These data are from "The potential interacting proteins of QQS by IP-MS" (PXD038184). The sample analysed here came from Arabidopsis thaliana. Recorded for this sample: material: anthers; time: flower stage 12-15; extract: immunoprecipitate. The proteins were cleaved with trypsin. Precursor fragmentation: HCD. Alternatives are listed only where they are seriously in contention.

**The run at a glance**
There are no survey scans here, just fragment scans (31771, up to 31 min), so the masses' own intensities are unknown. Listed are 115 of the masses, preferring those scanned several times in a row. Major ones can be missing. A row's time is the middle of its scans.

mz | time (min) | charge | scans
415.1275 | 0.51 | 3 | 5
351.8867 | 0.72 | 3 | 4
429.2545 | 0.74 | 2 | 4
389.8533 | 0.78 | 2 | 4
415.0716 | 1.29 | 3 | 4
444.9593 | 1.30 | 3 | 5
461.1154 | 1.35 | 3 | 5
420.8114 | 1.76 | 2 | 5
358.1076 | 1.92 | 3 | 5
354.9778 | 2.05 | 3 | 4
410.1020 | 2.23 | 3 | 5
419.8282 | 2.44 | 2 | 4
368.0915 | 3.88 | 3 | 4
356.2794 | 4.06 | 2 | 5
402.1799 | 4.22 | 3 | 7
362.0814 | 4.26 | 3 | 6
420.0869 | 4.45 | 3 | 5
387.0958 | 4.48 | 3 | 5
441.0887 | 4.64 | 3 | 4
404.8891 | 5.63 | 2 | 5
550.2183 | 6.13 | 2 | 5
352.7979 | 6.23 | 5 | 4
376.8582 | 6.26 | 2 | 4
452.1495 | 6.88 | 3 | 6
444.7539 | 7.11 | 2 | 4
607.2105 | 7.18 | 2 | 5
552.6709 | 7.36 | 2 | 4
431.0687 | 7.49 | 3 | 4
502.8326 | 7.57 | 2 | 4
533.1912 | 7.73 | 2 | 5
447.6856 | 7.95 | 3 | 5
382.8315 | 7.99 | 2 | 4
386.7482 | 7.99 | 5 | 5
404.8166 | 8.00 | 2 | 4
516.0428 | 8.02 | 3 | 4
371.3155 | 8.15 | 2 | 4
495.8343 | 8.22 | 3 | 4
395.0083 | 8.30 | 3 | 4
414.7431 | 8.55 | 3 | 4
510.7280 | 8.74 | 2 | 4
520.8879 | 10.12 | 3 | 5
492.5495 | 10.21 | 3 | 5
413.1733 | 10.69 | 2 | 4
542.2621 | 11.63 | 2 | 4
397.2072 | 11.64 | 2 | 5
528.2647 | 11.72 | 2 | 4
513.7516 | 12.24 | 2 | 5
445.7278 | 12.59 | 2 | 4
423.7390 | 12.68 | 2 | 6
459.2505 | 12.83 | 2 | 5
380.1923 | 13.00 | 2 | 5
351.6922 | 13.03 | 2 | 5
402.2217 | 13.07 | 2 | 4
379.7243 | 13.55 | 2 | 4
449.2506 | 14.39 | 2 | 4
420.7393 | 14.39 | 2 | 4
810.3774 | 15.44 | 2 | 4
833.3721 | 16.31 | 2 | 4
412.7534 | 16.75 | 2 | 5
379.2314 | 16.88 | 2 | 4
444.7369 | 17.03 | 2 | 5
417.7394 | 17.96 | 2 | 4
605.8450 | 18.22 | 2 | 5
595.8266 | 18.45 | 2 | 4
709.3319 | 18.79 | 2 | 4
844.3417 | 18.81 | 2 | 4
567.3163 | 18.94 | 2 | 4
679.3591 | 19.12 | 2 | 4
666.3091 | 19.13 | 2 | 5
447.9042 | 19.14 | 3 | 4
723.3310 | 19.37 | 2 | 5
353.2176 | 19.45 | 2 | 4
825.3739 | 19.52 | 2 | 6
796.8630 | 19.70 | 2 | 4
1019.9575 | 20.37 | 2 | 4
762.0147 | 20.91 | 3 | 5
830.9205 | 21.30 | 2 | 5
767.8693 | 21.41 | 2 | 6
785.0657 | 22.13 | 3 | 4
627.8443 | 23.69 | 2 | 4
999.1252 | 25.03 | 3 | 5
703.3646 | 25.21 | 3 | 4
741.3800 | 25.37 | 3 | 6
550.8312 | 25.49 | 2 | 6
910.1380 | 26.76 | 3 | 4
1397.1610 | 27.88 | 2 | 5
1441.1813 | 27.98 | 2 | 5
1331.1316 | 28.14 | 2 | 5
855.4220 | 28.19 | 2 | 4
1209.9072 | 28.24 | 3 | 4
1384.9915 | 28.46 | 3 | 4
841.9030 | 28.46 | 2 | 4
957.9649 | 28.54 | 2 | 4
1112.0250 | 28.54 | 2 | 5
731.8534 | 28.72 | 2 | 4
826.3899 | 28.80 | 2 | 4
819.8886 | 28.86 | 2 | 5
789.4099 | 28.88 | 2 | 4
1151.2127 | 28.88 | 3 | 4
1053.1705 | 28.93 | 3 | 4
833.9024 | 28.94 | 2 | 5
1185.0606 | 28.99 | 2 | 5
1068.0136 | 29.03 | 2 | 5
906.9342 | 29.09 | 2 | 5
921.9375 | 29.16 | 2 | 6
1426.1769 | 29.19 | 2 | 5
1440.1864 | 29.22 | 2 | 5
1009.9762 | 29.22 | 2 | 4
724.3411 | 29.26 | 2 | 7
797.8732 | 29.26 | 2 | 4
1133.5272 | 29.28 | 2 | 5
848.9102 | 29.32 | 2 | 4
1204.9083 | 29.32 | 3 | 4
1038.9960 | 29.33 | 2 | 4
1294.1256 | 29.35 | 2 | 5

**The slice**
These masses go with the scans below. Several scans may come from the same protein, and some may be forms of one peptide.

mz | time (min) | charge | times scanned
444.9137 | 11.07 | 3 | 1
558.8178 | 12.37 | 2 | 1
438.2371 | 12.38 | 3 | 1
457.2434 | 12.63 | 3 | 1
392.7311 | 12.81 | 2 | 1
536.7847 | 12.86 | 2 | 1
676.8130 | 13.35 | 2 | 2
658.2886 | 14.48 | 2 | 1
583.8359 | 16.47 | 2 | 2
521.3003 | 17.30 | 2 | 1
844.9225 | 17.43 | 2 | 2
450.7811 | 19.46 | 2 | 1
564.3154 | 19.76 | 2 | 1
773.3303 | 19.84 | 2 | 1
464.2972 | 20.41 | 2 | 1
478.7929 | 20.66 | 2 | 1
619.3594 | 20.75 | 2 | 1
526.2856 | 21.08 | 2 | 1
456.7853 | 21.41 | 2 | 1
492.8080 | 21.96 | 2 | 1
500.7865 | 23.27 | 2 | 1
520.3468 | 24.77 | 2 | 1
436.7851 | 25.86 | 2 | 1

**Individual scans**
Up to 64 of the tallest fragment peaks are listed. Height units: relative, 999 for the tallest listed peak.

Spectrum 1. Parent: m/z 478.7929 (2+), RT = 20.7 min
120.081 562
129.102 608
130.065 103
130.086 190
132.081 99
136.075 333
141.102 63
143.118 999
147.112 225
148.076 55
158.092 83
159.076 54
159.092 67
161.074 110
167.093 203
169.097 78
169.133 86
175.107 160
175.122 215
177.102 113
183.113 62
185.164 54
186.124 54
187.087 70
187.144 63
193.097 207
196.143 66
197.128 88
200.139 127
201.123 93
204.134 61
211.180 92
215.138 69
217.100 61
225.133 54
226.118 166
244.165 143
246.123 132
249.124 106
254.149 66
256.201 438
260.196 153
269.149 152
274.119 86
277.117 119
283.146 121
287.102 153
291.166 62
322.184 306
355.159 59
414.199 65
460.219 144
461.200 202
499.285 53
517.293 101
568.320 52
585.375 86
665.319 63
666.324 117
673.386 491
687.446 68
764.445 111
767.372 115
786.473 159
Proposed peptide: (+57.02)-LIGVGAELK (0.90)
Source protein: Alkane hydroxylase MAH1-like (C24_LOCUS20706, A0A5S9Y299)
Peak assignments: 129.10 -> y1-H2O+ | 130.09 -> y1-NH3+ | 143.12 -> a1+ | 147.11 -> y1+ | 256.20 -> a2+ | 260.20 -> y2+ | 499.29 -> y5-H2O+ | 517.29 -> y5+ | 673.39 -> y7+ | 786.47 -> y8+

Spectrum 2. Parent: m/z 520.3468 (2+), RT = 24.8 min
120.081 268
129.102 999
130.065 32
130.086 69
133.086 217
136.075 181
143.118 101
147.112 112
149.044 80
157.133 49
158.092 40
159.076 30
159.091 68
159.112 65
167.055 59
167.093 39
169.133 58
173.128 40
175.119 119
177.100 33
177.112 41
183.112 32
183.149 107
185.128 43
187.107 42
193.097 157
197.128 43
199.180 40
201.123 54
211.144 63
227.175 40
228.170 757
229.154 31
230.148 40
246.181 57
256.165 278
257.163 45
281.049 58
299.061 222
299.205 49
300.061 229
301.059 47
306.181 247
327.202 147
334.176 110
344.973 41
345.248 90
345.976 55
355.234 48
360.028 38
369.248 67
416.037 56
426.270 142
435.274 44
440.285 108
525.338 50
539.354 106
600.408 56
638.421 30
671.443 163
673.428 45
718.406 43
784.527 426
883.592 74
Proposed peptide: (+57.02)-VVLAAAIVVK (0.85)
Source protein: Coatomer subunit delta (At5g05010, Q93Y22)
Peak assignments: 129.10 -> a1+ | 130.09 -> y1-NH3+ | 147.11 -> y1+ | 157.13 -> internal-LA-CO | 185.13 -> internal-LA | 228.17 -> a2+ | 229.15 -> y2-NH3+ | 246.18 -> y2+ | 256.17 -> b2+ | 327.20 -> internal-LAAA | 345.25 -> y3+ | 355.23 -> internal-VLAA | 369.25 -> b3+ | 440.29 -> b4+ | 600.41 -> y6+ | 671.44 -> y7+ | 784.53 -> y8+ | 883.59 -> y9+

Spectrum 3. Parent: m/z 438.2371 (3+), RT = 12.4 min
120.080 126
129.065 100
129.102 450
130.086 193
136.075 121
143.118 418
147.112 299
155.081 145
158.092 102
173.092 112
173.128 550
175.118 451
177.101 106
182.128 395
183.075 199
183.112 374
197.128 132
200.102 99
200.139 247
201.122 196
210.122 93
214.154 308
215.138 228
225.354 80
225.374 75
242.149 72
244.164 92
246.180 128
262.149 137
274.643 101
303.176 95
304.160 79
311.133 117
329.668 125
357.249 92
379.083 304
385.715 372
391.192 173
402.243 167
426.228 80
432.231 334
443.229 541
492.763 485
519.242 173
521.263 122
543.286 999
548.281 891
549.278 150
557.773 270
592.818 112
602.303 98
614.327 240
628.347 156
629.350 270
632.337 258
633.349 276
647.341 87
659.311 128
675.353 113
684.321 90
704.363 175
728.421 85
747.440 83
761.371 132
Proposed peptide: QVTVDRPDVAGR (0.99)
Source protein: ATP-dependent zinc metalloprotease FTSH 5, chloroplastic (FTSH5, Q9FH02) (or a close relative)
Peak assignments: 158.09 -> y1-NH3+ | 175.12 -> y1+ | 200.14 -> a2+ | 210.12 -> b2-H2O+ | 303.18 -> y3+ | 385.72 -> y7++ | 402.24 -> y4+ | 432.23 -> precursor-H2O+++ | 443.23 -> y8++ | 492.76 -> y9++ | 592.82 -> y11++ | 614.33 -> y6+

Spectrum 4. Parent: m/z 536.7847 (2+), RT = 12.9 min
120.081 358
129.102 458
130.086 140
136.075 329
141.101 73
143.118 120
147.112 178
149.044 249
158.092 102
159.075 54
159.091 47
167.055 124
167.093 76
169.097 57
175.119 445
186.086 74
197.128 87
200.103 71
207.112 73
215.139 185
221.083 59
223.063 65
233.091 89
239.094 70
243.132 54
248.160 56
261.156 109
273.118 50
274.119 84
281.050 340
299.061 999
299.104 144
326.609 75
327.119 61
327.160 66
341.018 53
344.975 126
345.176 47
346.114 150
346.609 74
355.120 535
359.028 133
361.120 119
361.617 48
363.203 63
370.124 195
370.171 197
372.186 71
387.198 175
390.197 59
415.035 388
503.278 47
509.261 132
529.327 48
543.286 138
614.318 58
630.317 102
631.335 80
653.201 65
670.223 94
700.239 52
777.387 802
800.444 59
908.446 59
Proposed peptide: (+57.02)-AGSPVDQTIK (0.35)
Source protein: 6-phosphogluconate dehydrogenase, decarboxylating 2 (PGD2, Q9FWA3), if the peptide is right
Peak assignments: 129.10 -> y1-H2O+ | 130.09 -> y1-NH3+ | 147.11 -> y1+ | 158.09 -> a2+ | 186.09 -> b2+ | 273.12 -> b3+ | 370.17 -> b4+ | 800.44 -> y7+ | 908.45 -> b9-H2O+

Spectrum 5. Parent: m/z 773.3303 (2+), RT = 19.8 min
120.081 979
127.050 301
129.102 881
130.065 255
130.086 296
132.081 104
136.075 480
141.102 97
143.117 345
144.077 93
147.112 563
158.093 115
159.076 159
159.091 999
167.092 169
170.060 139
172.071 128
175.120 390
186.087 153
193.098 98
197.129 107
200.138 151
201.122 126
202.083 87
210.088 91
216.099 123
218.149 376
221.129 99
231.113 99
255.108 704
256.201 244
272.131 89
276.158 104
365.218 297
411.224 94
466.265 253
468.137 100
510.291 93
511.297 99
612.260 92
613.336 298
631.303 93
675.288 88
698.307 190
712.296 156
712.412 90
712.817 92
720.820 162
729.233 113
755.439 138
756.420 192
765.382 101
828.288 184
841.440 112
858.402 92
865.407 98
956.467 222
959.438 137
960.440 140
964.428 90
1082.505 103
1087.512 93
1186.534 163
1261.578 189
Proposed peptide: NNMDDDEVFTFAK (0.99)
Source protein: Pyridoxal 5'-phosphate synthase-like subunit PDX1.2 (PDX12, Q9ZNR6)
Peak assignments: 120.08 -> immonium F | 129.10 -> y1-H2O+ | 130.09 -> y1-NH3+ | 147.11 -> y1+ | 200.14 -> y2-H2O+ | 201.12 -> y2-NH3+ | 218.15 -> y2+ | 365.22 -> y3+ | 466.27 -> y4+ | 613.34 -> y5+ | 712.41 -> y6+ | 841.44 -> y7+ | 956.47 -> y8+ | 1186.53 -> y10+

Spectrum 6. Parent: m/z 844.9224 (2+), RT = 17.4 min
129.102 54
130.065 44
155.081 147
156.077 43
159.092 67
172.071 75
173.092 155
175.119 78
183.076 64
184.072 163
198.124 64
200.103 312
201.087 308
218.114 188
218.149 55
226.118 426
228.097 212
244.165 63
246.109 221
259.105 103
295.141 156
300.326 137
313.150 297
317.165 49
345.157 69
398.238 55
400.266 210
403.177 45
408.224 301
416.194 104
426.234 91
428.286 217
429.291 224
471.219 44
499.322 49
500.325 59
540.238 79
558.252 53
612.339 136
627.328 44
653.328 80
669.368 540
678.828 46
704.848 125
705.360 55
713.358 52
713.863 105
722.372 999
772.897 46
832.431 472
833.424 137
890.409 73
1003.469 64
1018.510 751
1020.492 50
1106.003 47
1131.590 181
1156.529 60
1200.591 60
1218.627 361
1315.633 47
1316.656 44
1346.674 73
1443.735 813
Proposed peptide: (+57.02)-STPQSIWYGPDRPK (0.75)
Source protein: Chlorophyll a-b binding protein 2.4, chloroplastic (LHCB2.4, Q9XF87) (or a close relative), if the peptide is right
Peak assignments: 129.10 -> y1-H2O+ | 155.08 -> internal-GP | 159.09 -> immonium W | 198.12 -> internal-PQ-CO | 218.11 -> a2+ | 226.12 -> internal-PQ | 228.10 -> b2-H2O+ | 244.17 -> y2+ | 246.11 -> b2+ | 295.14 -> internal-PQS-H2O | 313.15 -> internal-PQS | 400.27 -> y3+ | 426.23 -> internal-PQSI | 471.22 -> b4+ | 540.24 -> b5-H2O+ | 558.25 -> b5+ | 653.33 -> b6-H2O+ | 669.37 -> y6+ | 713.86 -> y12-NH3++ | 722.37 -> y12++ | 772.90 -> y13++ | 832.43 -> y7+ | 1018.51 -> y8+ | 1131.59 -> y9+ | 1218.63 -> y10+ | 1346.67 -> y11+ | 1443.74 -> y12+

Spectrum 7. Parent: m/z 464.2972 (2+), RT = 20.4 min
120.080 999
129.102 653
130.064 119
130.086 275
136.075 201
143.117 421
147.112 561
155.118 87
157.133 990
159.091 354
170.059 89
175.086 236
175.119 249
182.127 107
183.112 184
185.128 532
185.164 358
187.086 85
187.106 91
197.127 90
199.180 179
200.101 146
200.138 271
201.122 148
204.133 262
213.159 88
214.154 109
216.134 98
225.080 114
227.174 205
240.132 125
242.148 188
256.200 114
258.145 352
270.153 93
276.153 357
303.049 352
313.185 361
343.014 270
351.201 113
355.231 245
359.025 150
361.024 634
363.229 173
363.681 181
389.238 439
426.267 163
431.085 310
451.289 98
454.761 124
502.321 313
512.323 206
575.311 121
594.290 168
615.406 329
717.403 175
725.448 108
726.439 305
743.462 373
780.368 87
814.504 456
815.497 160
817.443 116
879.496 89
Proposed peptide: LAQLLIEK (0.99)
Source protein: ATP-dependent zinc metalloprotease FTSH 5, chloroplastic (FTSH5, Q9FH02) (or a close relative)
Peak assignments: 129.10 -> y1-H2O+ | 130.09 -> y1-NH3+ | 147.11 -> y1+ | 157.13 -> a2+ | 185.13 -> b2+ | 258.15 -> y2-H2O+ | 276.15 -> y2+ | 313.19 -> b3+ | 355.23 -> internal-QLL | 363.23 -> y6-H2O++ | 389.24 -> y3+ | 426.27 -> b4+ | 502.32 -> y4+ | 615.41 -> y5+ | 725.45 -> y6-H2O+ | 726.44 -> y6-NH3+ | 743.46 -> y6+ | 814.50 -> y7+

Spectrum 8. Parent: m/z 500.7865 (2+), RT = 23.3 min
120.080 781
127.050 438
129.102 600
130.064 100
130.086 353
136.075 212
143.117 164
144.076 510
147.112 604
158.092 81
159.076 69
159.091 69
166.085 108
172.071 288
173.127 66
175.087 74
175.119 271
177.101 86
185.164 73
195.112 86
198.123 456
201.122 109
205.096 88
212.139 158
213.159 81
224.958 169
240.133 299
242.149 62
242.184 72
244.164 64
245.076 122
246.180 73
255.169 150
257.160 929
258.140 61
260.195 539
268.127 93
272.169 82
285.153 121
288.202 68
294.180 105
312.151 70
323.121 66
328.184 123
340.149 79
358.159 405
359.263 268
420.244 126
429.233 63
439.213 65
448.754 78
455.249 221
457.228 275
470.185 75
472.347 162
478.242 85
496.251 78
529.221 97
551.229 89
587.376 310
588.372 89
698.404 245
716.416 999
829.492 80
Proposed peptide: (+57.02)-NIEDIVLK (0.85)
Source protein: 6-phosphogluconate dehydrogenase, decarboxylating 2 (PGD2, Q9FWA3)
Peak assignments: 129.10 -> y1-H2O+ | 130.09 -> y1-NH3+ | 144.08 -> a1+ | 147.11 -> y1+ | 172.07 -> b1+ | 185.16 -> internal-IV-CO | 213.16 -> internal-IV | 242.18 -> y2-H2O+ | 245.08 -> internal-ED | 257.16 -> a2+ | 260.20 -> y2+ | 268.13 -> b2-NH3+ | 285.15 -> b2+ | 328.18 -> internal-DIV | 340.15 -> internal-IED-H2O | 358.16 -> internal-IED | 359.26 -> y3+ | 457.23 -> internal-EDIV | 472.35 -> y4+ | 529.22 -> b4+ | 587.38 -> y5+ | 698.40 -> y6-H2O+ | 716.42 -> y6+ | 829.49 -> y7+

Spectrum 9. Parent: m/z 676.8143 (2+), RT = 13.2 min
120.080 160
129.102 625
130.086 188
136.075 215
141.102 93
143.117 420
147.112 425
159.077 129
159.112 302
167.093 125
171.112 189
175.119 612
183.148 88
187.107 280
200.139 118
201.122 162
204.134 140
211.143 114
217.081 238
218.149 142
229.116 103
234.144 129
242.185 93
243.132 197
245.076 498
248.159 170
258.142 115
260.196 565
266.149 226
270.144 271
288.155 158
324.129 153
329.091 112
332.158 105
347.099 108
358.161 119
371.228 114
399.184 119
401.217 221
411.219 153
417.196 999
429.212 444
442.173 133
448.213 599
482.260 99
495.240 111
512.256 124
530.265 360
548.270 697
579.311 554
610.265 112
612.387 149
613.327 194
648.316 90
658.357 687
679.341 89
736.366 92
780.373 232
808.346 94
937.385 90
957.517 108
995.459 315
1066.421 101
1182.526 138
Proposed peptide: DEISQGIDSSSSK (0.95)
Source protein: Alkane hydroxylase MAH1-like (C24_LOCUS20706, A0A5S9Y299)
Peak assignments: 129.10 -> y1-H2O+ | 130.09 -> y1-NH3+ | 147.11 -> y1+ | 217.08 -> a2+ | 234.14 -> y2+ | 245.08 -> b2+ | 358.16 -> b3+ | 495.24 -> y5+ | 610.27 -> y6+ | 780.37 -> y8+ | 995.46 -> y10+

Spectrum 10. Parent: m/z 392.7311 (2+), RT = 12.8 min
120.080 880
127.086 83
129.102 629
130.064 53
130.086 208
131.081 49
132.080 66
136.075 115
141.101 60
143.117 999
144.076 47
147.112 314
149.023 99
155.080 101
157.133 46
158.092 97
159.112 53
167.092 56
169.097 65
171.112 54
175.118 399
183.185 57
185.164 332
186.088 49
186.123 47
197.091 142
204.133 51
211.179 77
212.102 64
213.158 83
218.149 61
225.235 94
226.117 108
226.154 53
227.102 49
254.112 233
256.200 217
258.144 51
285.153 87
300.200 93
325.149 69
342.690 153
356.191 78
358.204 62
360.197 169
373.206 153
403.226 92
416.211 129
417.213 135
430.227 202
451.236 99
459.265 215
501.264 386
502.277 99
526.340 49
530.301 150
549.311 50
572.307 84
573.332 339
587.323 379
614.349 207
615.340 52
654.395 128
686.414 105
Proposed peptide: (+57.02)-IIAGPEK (0.90)
Source protein: ATP-dependent zinc metalloprotease FTSH 5, chloroplastic (FTSH5, Q9FH02) (or a close relative)
Peak assignments: 129.10 -> y1-H2O+ | 130.09 -> y1-NH3+ | 143.12 -> a1+ | 147.11 -> y1+ | 171.11 -> b1+ | 226.12 -> internal-AGP | 256.20 -> a2+ | 258.14 -> y2-H2O+ | 373.21 -> y3+ | 430.23 -> y4+ | 501.26 -> y5+ | 614.35 -> y6+

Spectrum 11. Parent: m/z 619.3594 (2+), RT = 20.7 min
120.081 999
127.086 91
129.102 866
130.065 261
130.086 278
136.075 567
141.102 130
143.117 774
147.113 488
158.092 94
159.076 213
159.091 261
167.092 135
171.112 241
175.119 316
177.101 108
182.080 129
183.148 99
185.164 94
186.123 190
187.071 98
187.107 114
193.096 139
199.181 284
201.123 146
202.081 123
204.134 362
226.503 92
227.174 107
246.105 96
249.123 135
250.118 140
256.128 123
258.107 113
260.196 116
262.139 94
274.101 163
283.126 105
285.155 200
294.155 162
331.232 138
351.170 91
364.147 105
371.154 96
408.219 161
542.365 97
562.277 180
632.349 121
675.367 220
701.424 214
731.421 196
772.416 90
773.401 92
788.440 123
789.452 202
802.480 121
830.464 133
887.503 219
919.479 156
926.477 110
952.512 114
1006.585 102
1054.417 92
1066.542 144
Proposed peptide: (+57.02)-RFVTAVVGFGK (0.65)
Source protein: Small ribosomal subunit protein eS30z/eS30y/eS30x (RPS30A, P49689), if the peptide is right
Peak assignments: 120.08 -> immonium F | 129.10 -> y1-H2O+ | 130.09 -> y1-NH3+ | 147.11 -> y1+ | 186.12 -> y2-H2O+ | 187.11 -> y2-NH3+ | 204.13 -> y2+ | 408.22 -> y4+ | 632.35 -> b5+ | 731.42 -> b6+ | 887.50 -> b8+ | 1006.59 -> y10-H2O+

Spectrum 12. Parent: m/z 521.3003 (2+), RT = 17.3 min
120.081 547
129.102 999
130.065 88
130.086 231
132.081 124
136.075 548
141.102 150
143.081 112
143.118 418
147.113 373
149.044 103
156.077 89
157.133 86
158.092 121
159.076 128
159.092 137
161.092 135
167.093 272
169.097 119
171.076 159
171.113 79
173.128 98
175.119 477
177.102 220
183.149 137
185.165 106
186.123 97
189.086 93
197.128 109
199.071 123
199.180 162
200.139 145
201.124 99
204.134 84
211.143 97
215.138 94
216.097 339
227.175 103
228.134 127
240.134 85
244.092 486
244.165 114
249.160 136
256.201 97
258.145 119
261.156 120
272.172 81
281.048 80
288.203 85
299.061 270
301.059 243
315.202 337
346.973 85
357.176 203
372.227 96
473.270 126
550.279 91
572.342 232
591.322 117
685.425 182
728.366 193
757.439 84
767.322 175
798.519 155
Proposed peptide: (+57.02)-GELLVGTPAK (0.60); GE(+57.02)LLVGTPAK (0.15)
These differ only in where the modification sits.
Source protein: Heat shock 70 kDa protein 9, mitochondrial (HSP70-9, Q8GUM2) (or a close relative), if the peptide is right
Peak assignments for the leading candidate: 129.10 -> y1-H2O+ | 130.09 -> y1-NH3+ | 147.11 -> y1+ | 200.14 -> y2-H2O+ | 201.12 -> y2-NH3+ | 216.10 -> a2+ | 228.13 -> y5-H2O++ | 240.13 -> internal-VGT-H2O | 244.09 -> b2+ | 258.15 -> internal-VGT | 315.20 -> y3+ | 357.18 -> b3+ | 473.27 -> y5+ | 572.34 -> y6+ | 685.43 -> y7+

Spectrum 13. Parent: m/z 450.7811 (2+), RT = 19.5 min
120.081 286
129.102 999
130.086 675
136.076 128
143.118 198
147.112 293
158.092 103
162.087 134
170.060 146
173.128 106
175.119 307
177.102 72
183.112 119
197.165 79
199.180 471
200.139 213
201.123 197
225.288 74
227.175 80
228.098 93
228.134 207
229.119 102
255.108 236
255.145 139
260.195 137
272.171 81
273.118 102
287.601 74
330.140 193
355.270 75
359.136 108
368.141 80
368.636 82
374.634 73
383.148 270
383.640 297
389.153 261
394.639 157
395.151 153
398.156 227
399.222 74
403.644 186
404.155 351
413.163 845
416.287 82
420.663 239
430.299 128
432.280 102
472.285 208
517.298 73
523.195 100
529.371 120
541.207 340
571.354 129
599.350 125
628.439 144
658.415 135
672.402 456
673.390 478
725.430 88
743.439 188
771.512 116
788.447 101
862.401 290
Proposed peptide: LIGVGAELK at M+1 (0.98)
Source protein: Alkane hydroxylase MAH1-like (C24_LOCUS20706, A0A5S9Y299)
Peak assignments: 129.10 -> y1-H2O+ | 130.09 -> y1-NH3+ | 147.11 -> y1+ | 199.18 -> a2+ | 227.18 -> b2+ | 260.20 -> y2+ | 517.30 -> y5+ | 673.39 -> y7+

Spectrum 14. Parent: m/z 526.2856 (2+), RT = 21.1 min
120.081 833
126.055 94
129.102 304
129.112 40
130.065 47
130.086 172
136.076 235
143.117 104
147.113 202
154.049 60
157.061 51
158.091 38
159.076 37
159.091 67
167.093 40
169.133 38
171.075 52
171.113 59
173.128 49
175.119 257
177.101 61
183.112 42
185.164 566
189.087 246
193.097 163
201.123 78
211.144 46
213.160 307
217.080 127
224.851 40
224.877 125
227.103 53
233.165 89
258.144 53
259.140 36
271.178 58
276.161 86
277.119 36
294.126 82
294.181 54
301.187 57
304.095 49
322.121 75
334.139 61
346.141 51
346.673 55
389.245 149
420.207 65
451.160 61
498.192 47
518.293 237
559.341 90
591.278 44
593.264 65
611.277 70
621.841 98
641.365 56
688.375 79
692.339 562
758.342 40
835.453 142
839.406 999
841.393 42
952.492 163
Proposed peptide: VLFC(+71.04)EITR (0.90)
Source protein: NADH dehydrogenase [ubiquinone] iron-sulfur protein 2 (NAD7, P93306)
Peak assignments: 120.08 -> immonium F | 158.09 -> y1-NH3+ | 175.12 -> y1+ | 185.16 -> a2+ | 213.16 -> b2+ | 259.14 -> y2-NH3+ | 294.13 -> internal-FC(+71.04)-CO | 304.10 -> internal-C(+71.04)E | 322.12 -> internal-FC(+71.04) | 346.67 -> y5++ | 420.21 -> y6++ | 518.29 -> y4+ | 692.34 -> y5+ | 839.41 -> y6+ | 952.49 -> y7+

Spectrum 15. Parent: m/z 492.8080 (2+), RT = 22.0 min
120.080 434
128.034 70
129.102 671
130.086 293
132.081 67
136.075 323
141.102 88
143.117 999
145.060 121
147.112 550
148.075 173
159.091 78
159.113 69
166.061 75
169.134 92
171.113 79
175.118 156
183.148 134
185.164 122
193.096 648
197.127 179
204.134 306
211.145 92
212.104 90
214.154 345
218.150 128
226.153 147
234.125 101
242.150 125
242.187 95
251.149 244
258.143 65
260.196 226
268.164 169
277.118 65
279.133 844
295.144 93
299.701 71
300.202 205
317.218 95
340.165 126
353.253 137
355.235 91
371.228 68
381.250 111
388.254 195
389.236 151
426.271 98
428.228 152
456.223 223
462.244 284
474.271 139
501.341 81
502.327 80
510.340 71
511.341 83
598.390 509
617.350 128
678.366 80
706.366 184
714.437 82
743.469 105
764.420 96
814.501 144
Against scan 7, the neutral mass is about 57.02 Da heavier. The peaks in common include that scan's y1+, y3+, y4+, y6+ and y7+. Moved by the same mass: scan 7's b2+ to 242.15.
Proposed peptide: (+57.02)-LAQLLIEK (0.90)
Source protein: ATP-dependent zinc metalloprotease FTSH 5, chloroplastic (FTSH5, Q9FH02) (or a close relative)
Peak assignments: 129.10 -> y1-H2O+ | 130.09 -> y1-NH3+ | 143.12 -> a1+ | 147.11 -> y1+ | 171.11 -> b1+ | 214.15 -> a2+ | 242.15 -> b2+ | 258.14 -> y2-H2O+ | 355.24 -> internal-QLL | 371.23 -> y3-H2O+ | 389.24 -> y3+ | 426.27 -> internal-AQLL | 502.33 -> y4+ | 598.39 -> y5-NH3+ | 743.47 -> y6+ | 814.50 -> y7+

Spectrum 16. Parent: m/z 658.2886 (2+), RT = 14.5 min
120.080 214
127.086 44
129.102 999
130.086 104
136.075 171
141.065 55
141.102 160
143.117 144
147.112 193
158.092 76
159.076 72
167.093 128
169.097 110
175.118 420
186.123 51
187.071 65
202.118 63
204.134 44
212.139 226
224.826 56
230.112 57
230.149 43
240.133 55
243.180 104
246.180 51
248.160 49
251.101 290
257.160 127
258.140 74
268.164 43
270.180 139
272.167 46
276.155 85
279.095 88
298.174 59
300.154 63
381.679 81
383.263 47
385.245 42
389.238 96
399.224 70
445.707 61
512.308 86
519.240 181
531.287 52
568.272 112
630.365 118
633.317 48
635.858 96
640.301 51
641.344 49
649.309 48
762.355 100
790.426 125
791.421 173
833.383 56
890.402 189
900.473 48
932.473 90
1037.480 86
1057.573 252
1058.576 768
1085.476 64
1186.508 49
Proposed peptide: DYFGAH(+57.02)TYER (0.90)
Source protein: 6-phosphogluconate dehydrogenase, decarboxylating 2 (PGD2, Q9FWA3)
Peak assignments: 120.08 -> immonium F | 136.08 -> immonium Y | 158.09 -> y1-NH3+ | 175.12 -> y1+ | 251.10 -> a2+ | 279.10 -> b2+ | 381.68 -> y5++ | 445.71 -> y7++ | 519.24 -> y8++ | 568.27 -> y4+ | 762.36 -> y5+ | 833.38 -> y6+ | 890.40 -> y7+ | 1037.48 -> y8+

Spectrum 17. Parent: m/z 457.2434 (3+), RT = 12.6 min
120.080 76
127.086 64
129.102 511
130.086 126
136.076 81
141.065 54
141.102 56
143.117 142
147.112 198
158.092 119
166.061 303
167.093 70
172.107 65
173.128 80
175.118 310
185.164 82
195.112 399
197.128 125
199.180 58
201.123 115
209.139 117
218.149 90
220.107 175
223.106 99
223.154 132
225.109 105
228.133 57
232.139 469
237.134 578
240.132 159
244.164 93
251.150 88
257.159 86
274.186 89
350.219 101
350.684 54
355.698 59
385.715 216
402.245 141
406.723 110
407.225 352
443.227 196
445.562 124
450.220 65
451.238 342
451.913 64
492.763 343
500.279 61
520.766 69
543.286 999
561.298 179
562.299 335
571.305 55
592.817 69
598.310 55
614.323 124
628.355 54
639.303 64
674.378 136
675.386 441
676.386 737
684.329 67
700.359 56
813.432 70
Compared with scan 3, the neutral mass is about 57.02 Da heavier. The peaks in common include that scan's y1+, y4+, y6+, y7++, y8++, y9++ and y11++.
Proposed peptide: (+57.02)-QVTVDRPDVAGR (0.85)
Source protein: ATP-dependent zinc metalloprotease FTSH 5, chloroplastic (FTSH5, Q9FH02) (or a close relative)
Peak assignments: 158.09 -> a1+ | 175.12 -> y1+ | 228.13 -> internal-VAG | 232.14 -> y2+ | 257.16 -> a2+ | 385.72 -> y7++ | 402.25 -> y4+ | 443.23 -> y8++ | 451.24 -> precursor-H2O+++ | 492.76 -> y9++ | 543.29 -> y10++ | 592.82 -> y11++ | 598.31 -> b11++ | 614.32 -> y6+

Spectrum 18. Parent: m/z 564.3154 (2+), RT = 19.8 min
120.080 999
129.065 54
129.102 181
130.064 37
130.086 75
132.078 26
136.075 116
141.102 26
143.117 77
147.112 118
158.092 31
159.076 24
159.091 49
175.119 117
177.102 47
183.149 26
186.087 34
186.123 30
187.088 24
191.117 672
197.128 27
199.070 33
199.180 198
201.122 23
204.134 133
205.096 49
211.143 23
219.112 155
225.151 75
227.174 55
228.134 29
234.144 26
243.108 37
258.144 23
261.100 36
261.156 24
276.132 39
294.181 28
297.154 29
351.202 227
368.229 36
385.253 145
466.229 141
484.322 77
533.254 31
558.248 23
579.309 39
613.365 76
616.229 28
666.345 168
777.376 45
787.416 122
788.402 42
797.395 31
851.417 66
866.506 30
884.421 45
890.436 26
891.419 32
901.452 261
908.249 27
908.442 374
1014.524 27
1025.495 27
Proposed peptide: LLNC(+71.04)EVPLR (0.90)
Source protein: NADH dehydrogenase [ubiquinone] iron-sulfur protein 2 (NAD7, P93306)
Peak assignments: 158.09 -> y1-NH3+ | 175.12 -> y1+ | 199.18 -> a2+ | 227.17 -> b2+ | 368.23 -> y3-NH3+ | 385.25 -> y3+ | 484.32 -> y4+ | 613.37 -> y5+ | 787.42 -> y6+ | 884.42 -> y7-NH3+ | 901.45 -> y7+ | 1014.52 -> y8+

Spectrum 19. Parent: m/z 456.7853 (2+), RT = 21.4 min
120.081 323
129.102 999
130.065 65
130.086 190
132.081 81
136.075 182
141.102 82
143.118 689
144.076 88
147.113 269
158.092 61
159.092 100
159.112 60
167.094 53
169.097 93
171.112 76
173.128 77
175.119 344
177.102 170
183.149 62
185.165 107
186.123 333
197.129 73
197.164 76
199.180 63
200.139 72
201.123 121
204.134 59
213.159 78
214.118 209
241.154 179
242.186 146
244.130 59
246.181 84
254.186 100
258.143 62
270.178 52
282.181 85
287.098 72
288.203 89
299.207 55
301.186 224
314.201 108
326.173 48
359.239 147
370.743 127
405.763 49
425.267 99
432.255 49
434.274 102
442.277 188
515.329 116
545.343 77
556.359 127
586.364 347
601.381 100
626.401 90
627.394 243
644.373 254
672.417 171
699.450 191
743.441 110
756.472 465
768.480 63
Proposed peptide: (+57.02)-VGLAQVLR (0.85)
Source protein: Pyridoxal 5'-phosphate synthase-like subunit PDX1.2 (PDX12, Q9ZNR6)
Peak assignments: 129.10 -> a1+ | 158.09 -> y1-NH3+ | 175.12 -> y1+ | 186.12 -> a2+ | 214.12 -> b2+ | 288.20 -> y2+ | 299.21 -> a3+ | 515.33 -> y4+ | 586.36 -> y5+ | 699.45 -> y6+ | 756.47 -> y7+

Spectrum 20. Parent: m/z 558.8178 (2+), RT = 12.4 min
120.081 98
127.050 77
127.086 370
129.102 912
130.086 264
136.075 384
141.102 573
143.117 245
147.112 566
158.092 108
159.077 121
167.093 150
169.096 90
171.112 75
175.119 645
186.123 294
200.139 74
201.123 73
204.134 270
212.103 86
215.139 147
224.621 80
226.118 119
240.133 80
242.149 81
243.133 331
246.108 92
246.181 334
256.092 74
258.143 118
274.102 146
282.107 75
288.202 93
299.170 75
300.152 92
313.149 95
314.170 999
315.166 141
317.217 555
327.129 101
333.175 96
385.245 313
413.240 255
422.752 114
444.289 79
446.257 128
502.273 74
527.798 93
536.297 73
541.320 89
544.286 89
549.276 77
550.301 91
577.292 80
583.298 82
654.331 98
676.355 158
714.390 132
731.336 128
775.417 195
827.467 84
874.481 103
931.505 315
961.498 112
Proposed peptide: (+57.02)-KGVVTLEEGK (0.85); K(+57.02)GVVTLEEGK (0.05)
These differ only in where the modification sits.
Source protein: Chaperonin 60 subunit beta 1, chloroplastic (CPN60B1, P21240) (or a close relative)
Peak assignments for the leading candidate: 129.10 -> y1-H2O+ | 130.09 -> y1-NH3+ | 147.11 -> y1+ | 186.12 -> b1+ | 204.13 -> y2+ | 226.12 -> b2-NH3+ | 315.17 -> y3-H2O+ | 333.18 -> y3+ | 550.30 -> precursor-NH3++ | 676.36 -> y6+ | 775.42 -> y7+ | 874.48 -> y8+ | 931.51 -> y9+

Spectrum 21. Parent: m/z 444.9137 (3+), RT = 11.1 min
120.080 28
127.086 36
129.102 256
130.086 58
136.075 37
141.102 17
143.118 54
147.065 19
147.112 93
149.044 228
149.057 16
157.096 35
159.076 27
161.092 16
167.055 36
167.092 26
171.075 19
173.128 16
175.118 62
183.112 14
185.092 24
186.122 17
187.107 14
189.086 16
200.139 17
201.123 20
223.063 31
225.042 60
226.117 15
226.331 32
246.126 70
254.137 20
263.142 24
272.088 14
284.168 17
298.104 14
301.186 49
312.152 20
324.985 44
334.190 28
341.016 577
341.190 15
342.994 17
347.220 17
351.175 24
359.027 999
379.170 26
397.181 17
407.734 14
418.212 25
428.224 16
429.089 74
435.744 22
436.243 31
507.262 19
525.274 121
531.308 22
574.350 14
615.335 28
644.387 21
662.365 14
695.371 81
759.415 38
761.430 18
Proposed peptide: SPAKPDVLPSGHK (0.90)
Source protein: Alkane hydroxylase MAH1-like (C24_LOCUS20706, A0A5S9Y299)
Peak assignments: 129.10 -> y1-H2O+ | 130.09 -> y1-NH3+ | 147.11 -> y1+ | 157.10 -> a2+ | 185.09 -> b2+ | 254.14 -> y5-H2O++ | 263.14 -> y5++ | 284.17 -> y2+ | 341.19 -> y3+ | 428.22 -> y4+ | 507.26 -> y5-H2O+ | 525.27 -> y5+ | 695.37 -> b7+

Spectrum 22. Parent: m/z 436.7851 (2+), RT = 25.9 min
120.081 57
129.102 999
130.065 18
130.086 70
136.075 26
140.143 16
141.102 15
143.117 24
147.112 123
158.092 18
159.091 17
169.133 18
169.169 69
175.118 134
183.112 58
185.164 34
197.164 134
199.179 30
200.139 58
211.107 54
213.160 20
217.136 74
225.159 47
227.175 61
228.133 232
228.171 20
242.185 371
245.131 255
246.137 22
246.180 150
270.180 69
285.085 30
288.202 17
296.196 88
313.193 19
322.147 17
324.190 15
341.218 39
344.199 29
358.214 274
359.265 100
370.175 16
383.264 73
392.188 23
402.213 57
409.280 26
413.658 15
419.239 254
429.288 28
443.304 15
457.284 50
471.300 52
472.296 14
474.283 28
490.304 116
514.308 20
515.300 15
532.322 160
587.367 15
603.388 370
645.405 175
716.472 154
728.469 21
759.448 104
Proposed peptide: (+57.02)-VIIMLVK (0.85)
Source protein: 6-phosphogluconate dehydrogenase, decarboxylating 2 (PGD2, Q9FWA3)
Peak assignments: 129.10 -> a1+ | 130.09 -> y1-NH3+ | 147.11 -> y1+ | 185.16 -> internal-LV-CO | 199.18 -> internal-II-CO | 213.16 -> internal-LV | 217.14 -> internal-IM-CO | 227.18 -> internal-II | 228.17 -> y2-H2O+ | 242.19 -> a2+ | 245.13 -> internal-IM | 246.18 -> y2+ | 270.18 -> b2+ | 344.20 -> internal-MLV | 358.21 -> internal-IIM | 359.27 -> y3+ | 383.26 -> b3+ | 457.28 -> internal-IMLV | 471.30 -> internal-IIML | 472.30 -> y4-H2O+ | 490.30 -> y4+ | 514.31 -> b4+ | 603.39 -> y5+ | 716.47 -> y6+

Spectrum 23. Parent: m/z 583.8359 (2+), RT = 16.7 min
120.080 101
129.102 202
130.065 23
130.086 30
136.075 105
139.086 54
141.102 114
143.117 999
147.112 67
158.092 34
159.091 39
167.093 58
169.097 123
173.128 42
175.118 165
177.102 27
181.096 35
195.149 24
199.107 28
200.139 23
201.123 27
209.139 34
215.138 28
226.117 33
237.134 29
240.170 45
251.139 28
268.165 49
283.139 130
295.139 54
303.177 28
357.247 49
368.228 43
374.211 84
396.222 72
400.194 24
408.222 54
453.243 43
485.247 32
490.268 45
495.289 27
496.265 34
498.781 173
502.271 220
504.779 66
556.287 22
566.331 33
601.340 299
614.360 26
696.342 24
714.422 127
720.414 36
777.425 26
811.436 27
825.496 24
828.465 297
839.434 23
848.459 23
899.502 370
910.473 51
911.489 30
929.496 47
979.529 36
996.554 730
Proposed peptide: (+57.02)-LPANLVQAQR (0.85)
Source protein: 6-phosphogluconate dehydrogenase, decarboxylating 2 (PGD2, Q9FWA3) (or a close relative)
Peak assignments: 141.10 -> internal-PA-CO | 143.12 -> a1+ | 158.09 -> y1-NH3+ | 169.10 -> internal-PA | 175.12 -> y1+ | 240.17 -> a2+ | 268.17 -> b2+ | 283.14 -> internal-PAN | 303.18 -> y2+ | 374.21 -> y3+ | 396.22 -> internal-PANL | 453.24 -> b4+ | 485.25 -> y4-NH3+ | 490.27 -> y9-NH3++ | 495.29 -> internal-PANLV | 498.78 -> y9++ | 502.27 -> y4+ | 566.33 -> b5+ | 601.34 -> y5+ | 714.42 -> y6+ | 811.44 -> y7-NH3+ | 828.47 -> y7+ | 899.50 -> y8+ | 979.53 -> y9-NH3+ | 996.55 -> y9+

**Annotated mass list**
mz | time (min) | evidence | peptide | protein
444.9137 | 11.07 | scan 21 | SPAKPDVLPSGHK | Alkane hydroxylase MAH1-like (A0A5S9Y299)
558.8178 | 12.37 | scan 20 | (+57.02)-KGVVTLEEGK (site uncertain) | CPN60B1 (or a close relative)
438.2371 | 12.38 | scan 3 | QVTVDRPDVAGR | FTSH5 (or a close relative)
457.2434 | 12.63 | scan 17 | (+57.02)-QVTVDRPDVAGR | FTSH5 (or a close relative)
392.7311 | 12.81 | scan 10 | (+57.02)-IIAGPEK | FTSH5 (or a close relative)
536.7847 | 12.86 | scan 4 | (+57.02)-AGSPVDQTIK (only a guess) | PGD2, if the peptide is right
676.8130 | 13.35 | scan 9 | DEISQGIDSSSSK | Alkane hydroxylase MAH1-like (A0A5S9Y299)
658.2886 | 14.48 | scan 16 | DYFGAH(+57.02)TYER | PGD2
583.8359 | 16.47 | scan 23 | (+57.02)-LPANLVQAQR | PGD2 (or a close relative)
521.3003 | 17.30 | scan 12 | (+57.02)-GELLVGTPAK (uncertain) | HSP70-9 (or a close relative), if the peptide is right
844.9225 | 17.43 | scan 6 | (+57.02)-STPQSIWYGPDRPK (uncertain) | LHCB2.4 (or a close relative), if the peptide is right
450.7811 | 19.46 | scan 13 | LIGVGAELK at M+1 | Alkane hydroxylase MAH1-like (A0A5S9Y299)
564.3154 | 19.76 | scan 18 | LLNC(+71.04)EVPLR | NAD7
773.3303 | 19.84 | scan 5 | NNMDDDEVFTFAK | PDX12
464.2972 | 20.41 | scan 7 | LAQLLIEK | FTSH5 (or a close relative)
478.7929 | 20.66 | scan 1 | (+57.02)-LIGVGAELK | Alkane hydroxylase MAH1-like (A0A5S9Y299)
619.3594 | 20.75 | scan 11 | (+57.02)-RFVTAVVGFGK (uncertain) | RPS30A, if the peptide is right
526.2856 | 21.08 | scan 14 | VLFC(+71.04)EITR | NAD7
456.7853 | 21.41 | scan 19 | (+57.02)-VGLAQVLR | PDX12
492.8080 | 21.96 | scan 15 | (+57.02)-LAQLLIEK | FTSH5 (or a close relative)
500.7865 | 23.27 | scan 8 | (+57.02)-NIEDIVLK | PGD2
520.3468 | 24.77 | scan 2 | (+57.02)-VVLAAAIVVK | At5g05010
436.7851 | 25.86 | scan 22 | (+57.02)-VIIMLVK | PGD2

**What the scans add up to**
- Scans 1, 9, 13 and 21: 3 peptides of Alkane hydroxylase MAH1-like (C24_LOCUS20706, A0A5S9Y299). These scans cover residues 232-240, 261-273 and 391-403 of its 516 residues.
- Scans 3, 7, 10, 15 and 17: 3 peptides of ATP-dependent zinc metalloprotease FTSH 5, chloroplastic (FTSH5, Q9FH02). These scans cover residues 414-425, 490-496 and 675-682 of its 704 residues. Each could also come from a close relative.
- Scans 5 and 19: 2 peptides of Pyridoxal 5'-phosphate synthase-like subunit PDX1.2 (PDX12, Q9ZNR6). These scans cover residues 35-42 and 196-208 of its 314 residues.
- Scans 8, 16, 22 and 23: 4 peptides of 6-phosphogluconate dehydrogenase, decarboxylating 2 (PGD2, Q9FWA3). These scans cover residues 74-80, 156-163 and 447-466 of its 486 residues. 1 of the peptides could also come from a close relative. Scan 4 may belong here too.
- Scans 14 and 18: 2 peptides of NADH dehydrogenase [ubiquinone] iron-sulfur protein 2 (NAD7, P93306). These scans cover residues 89-97 and 103-110 of its 394 residues.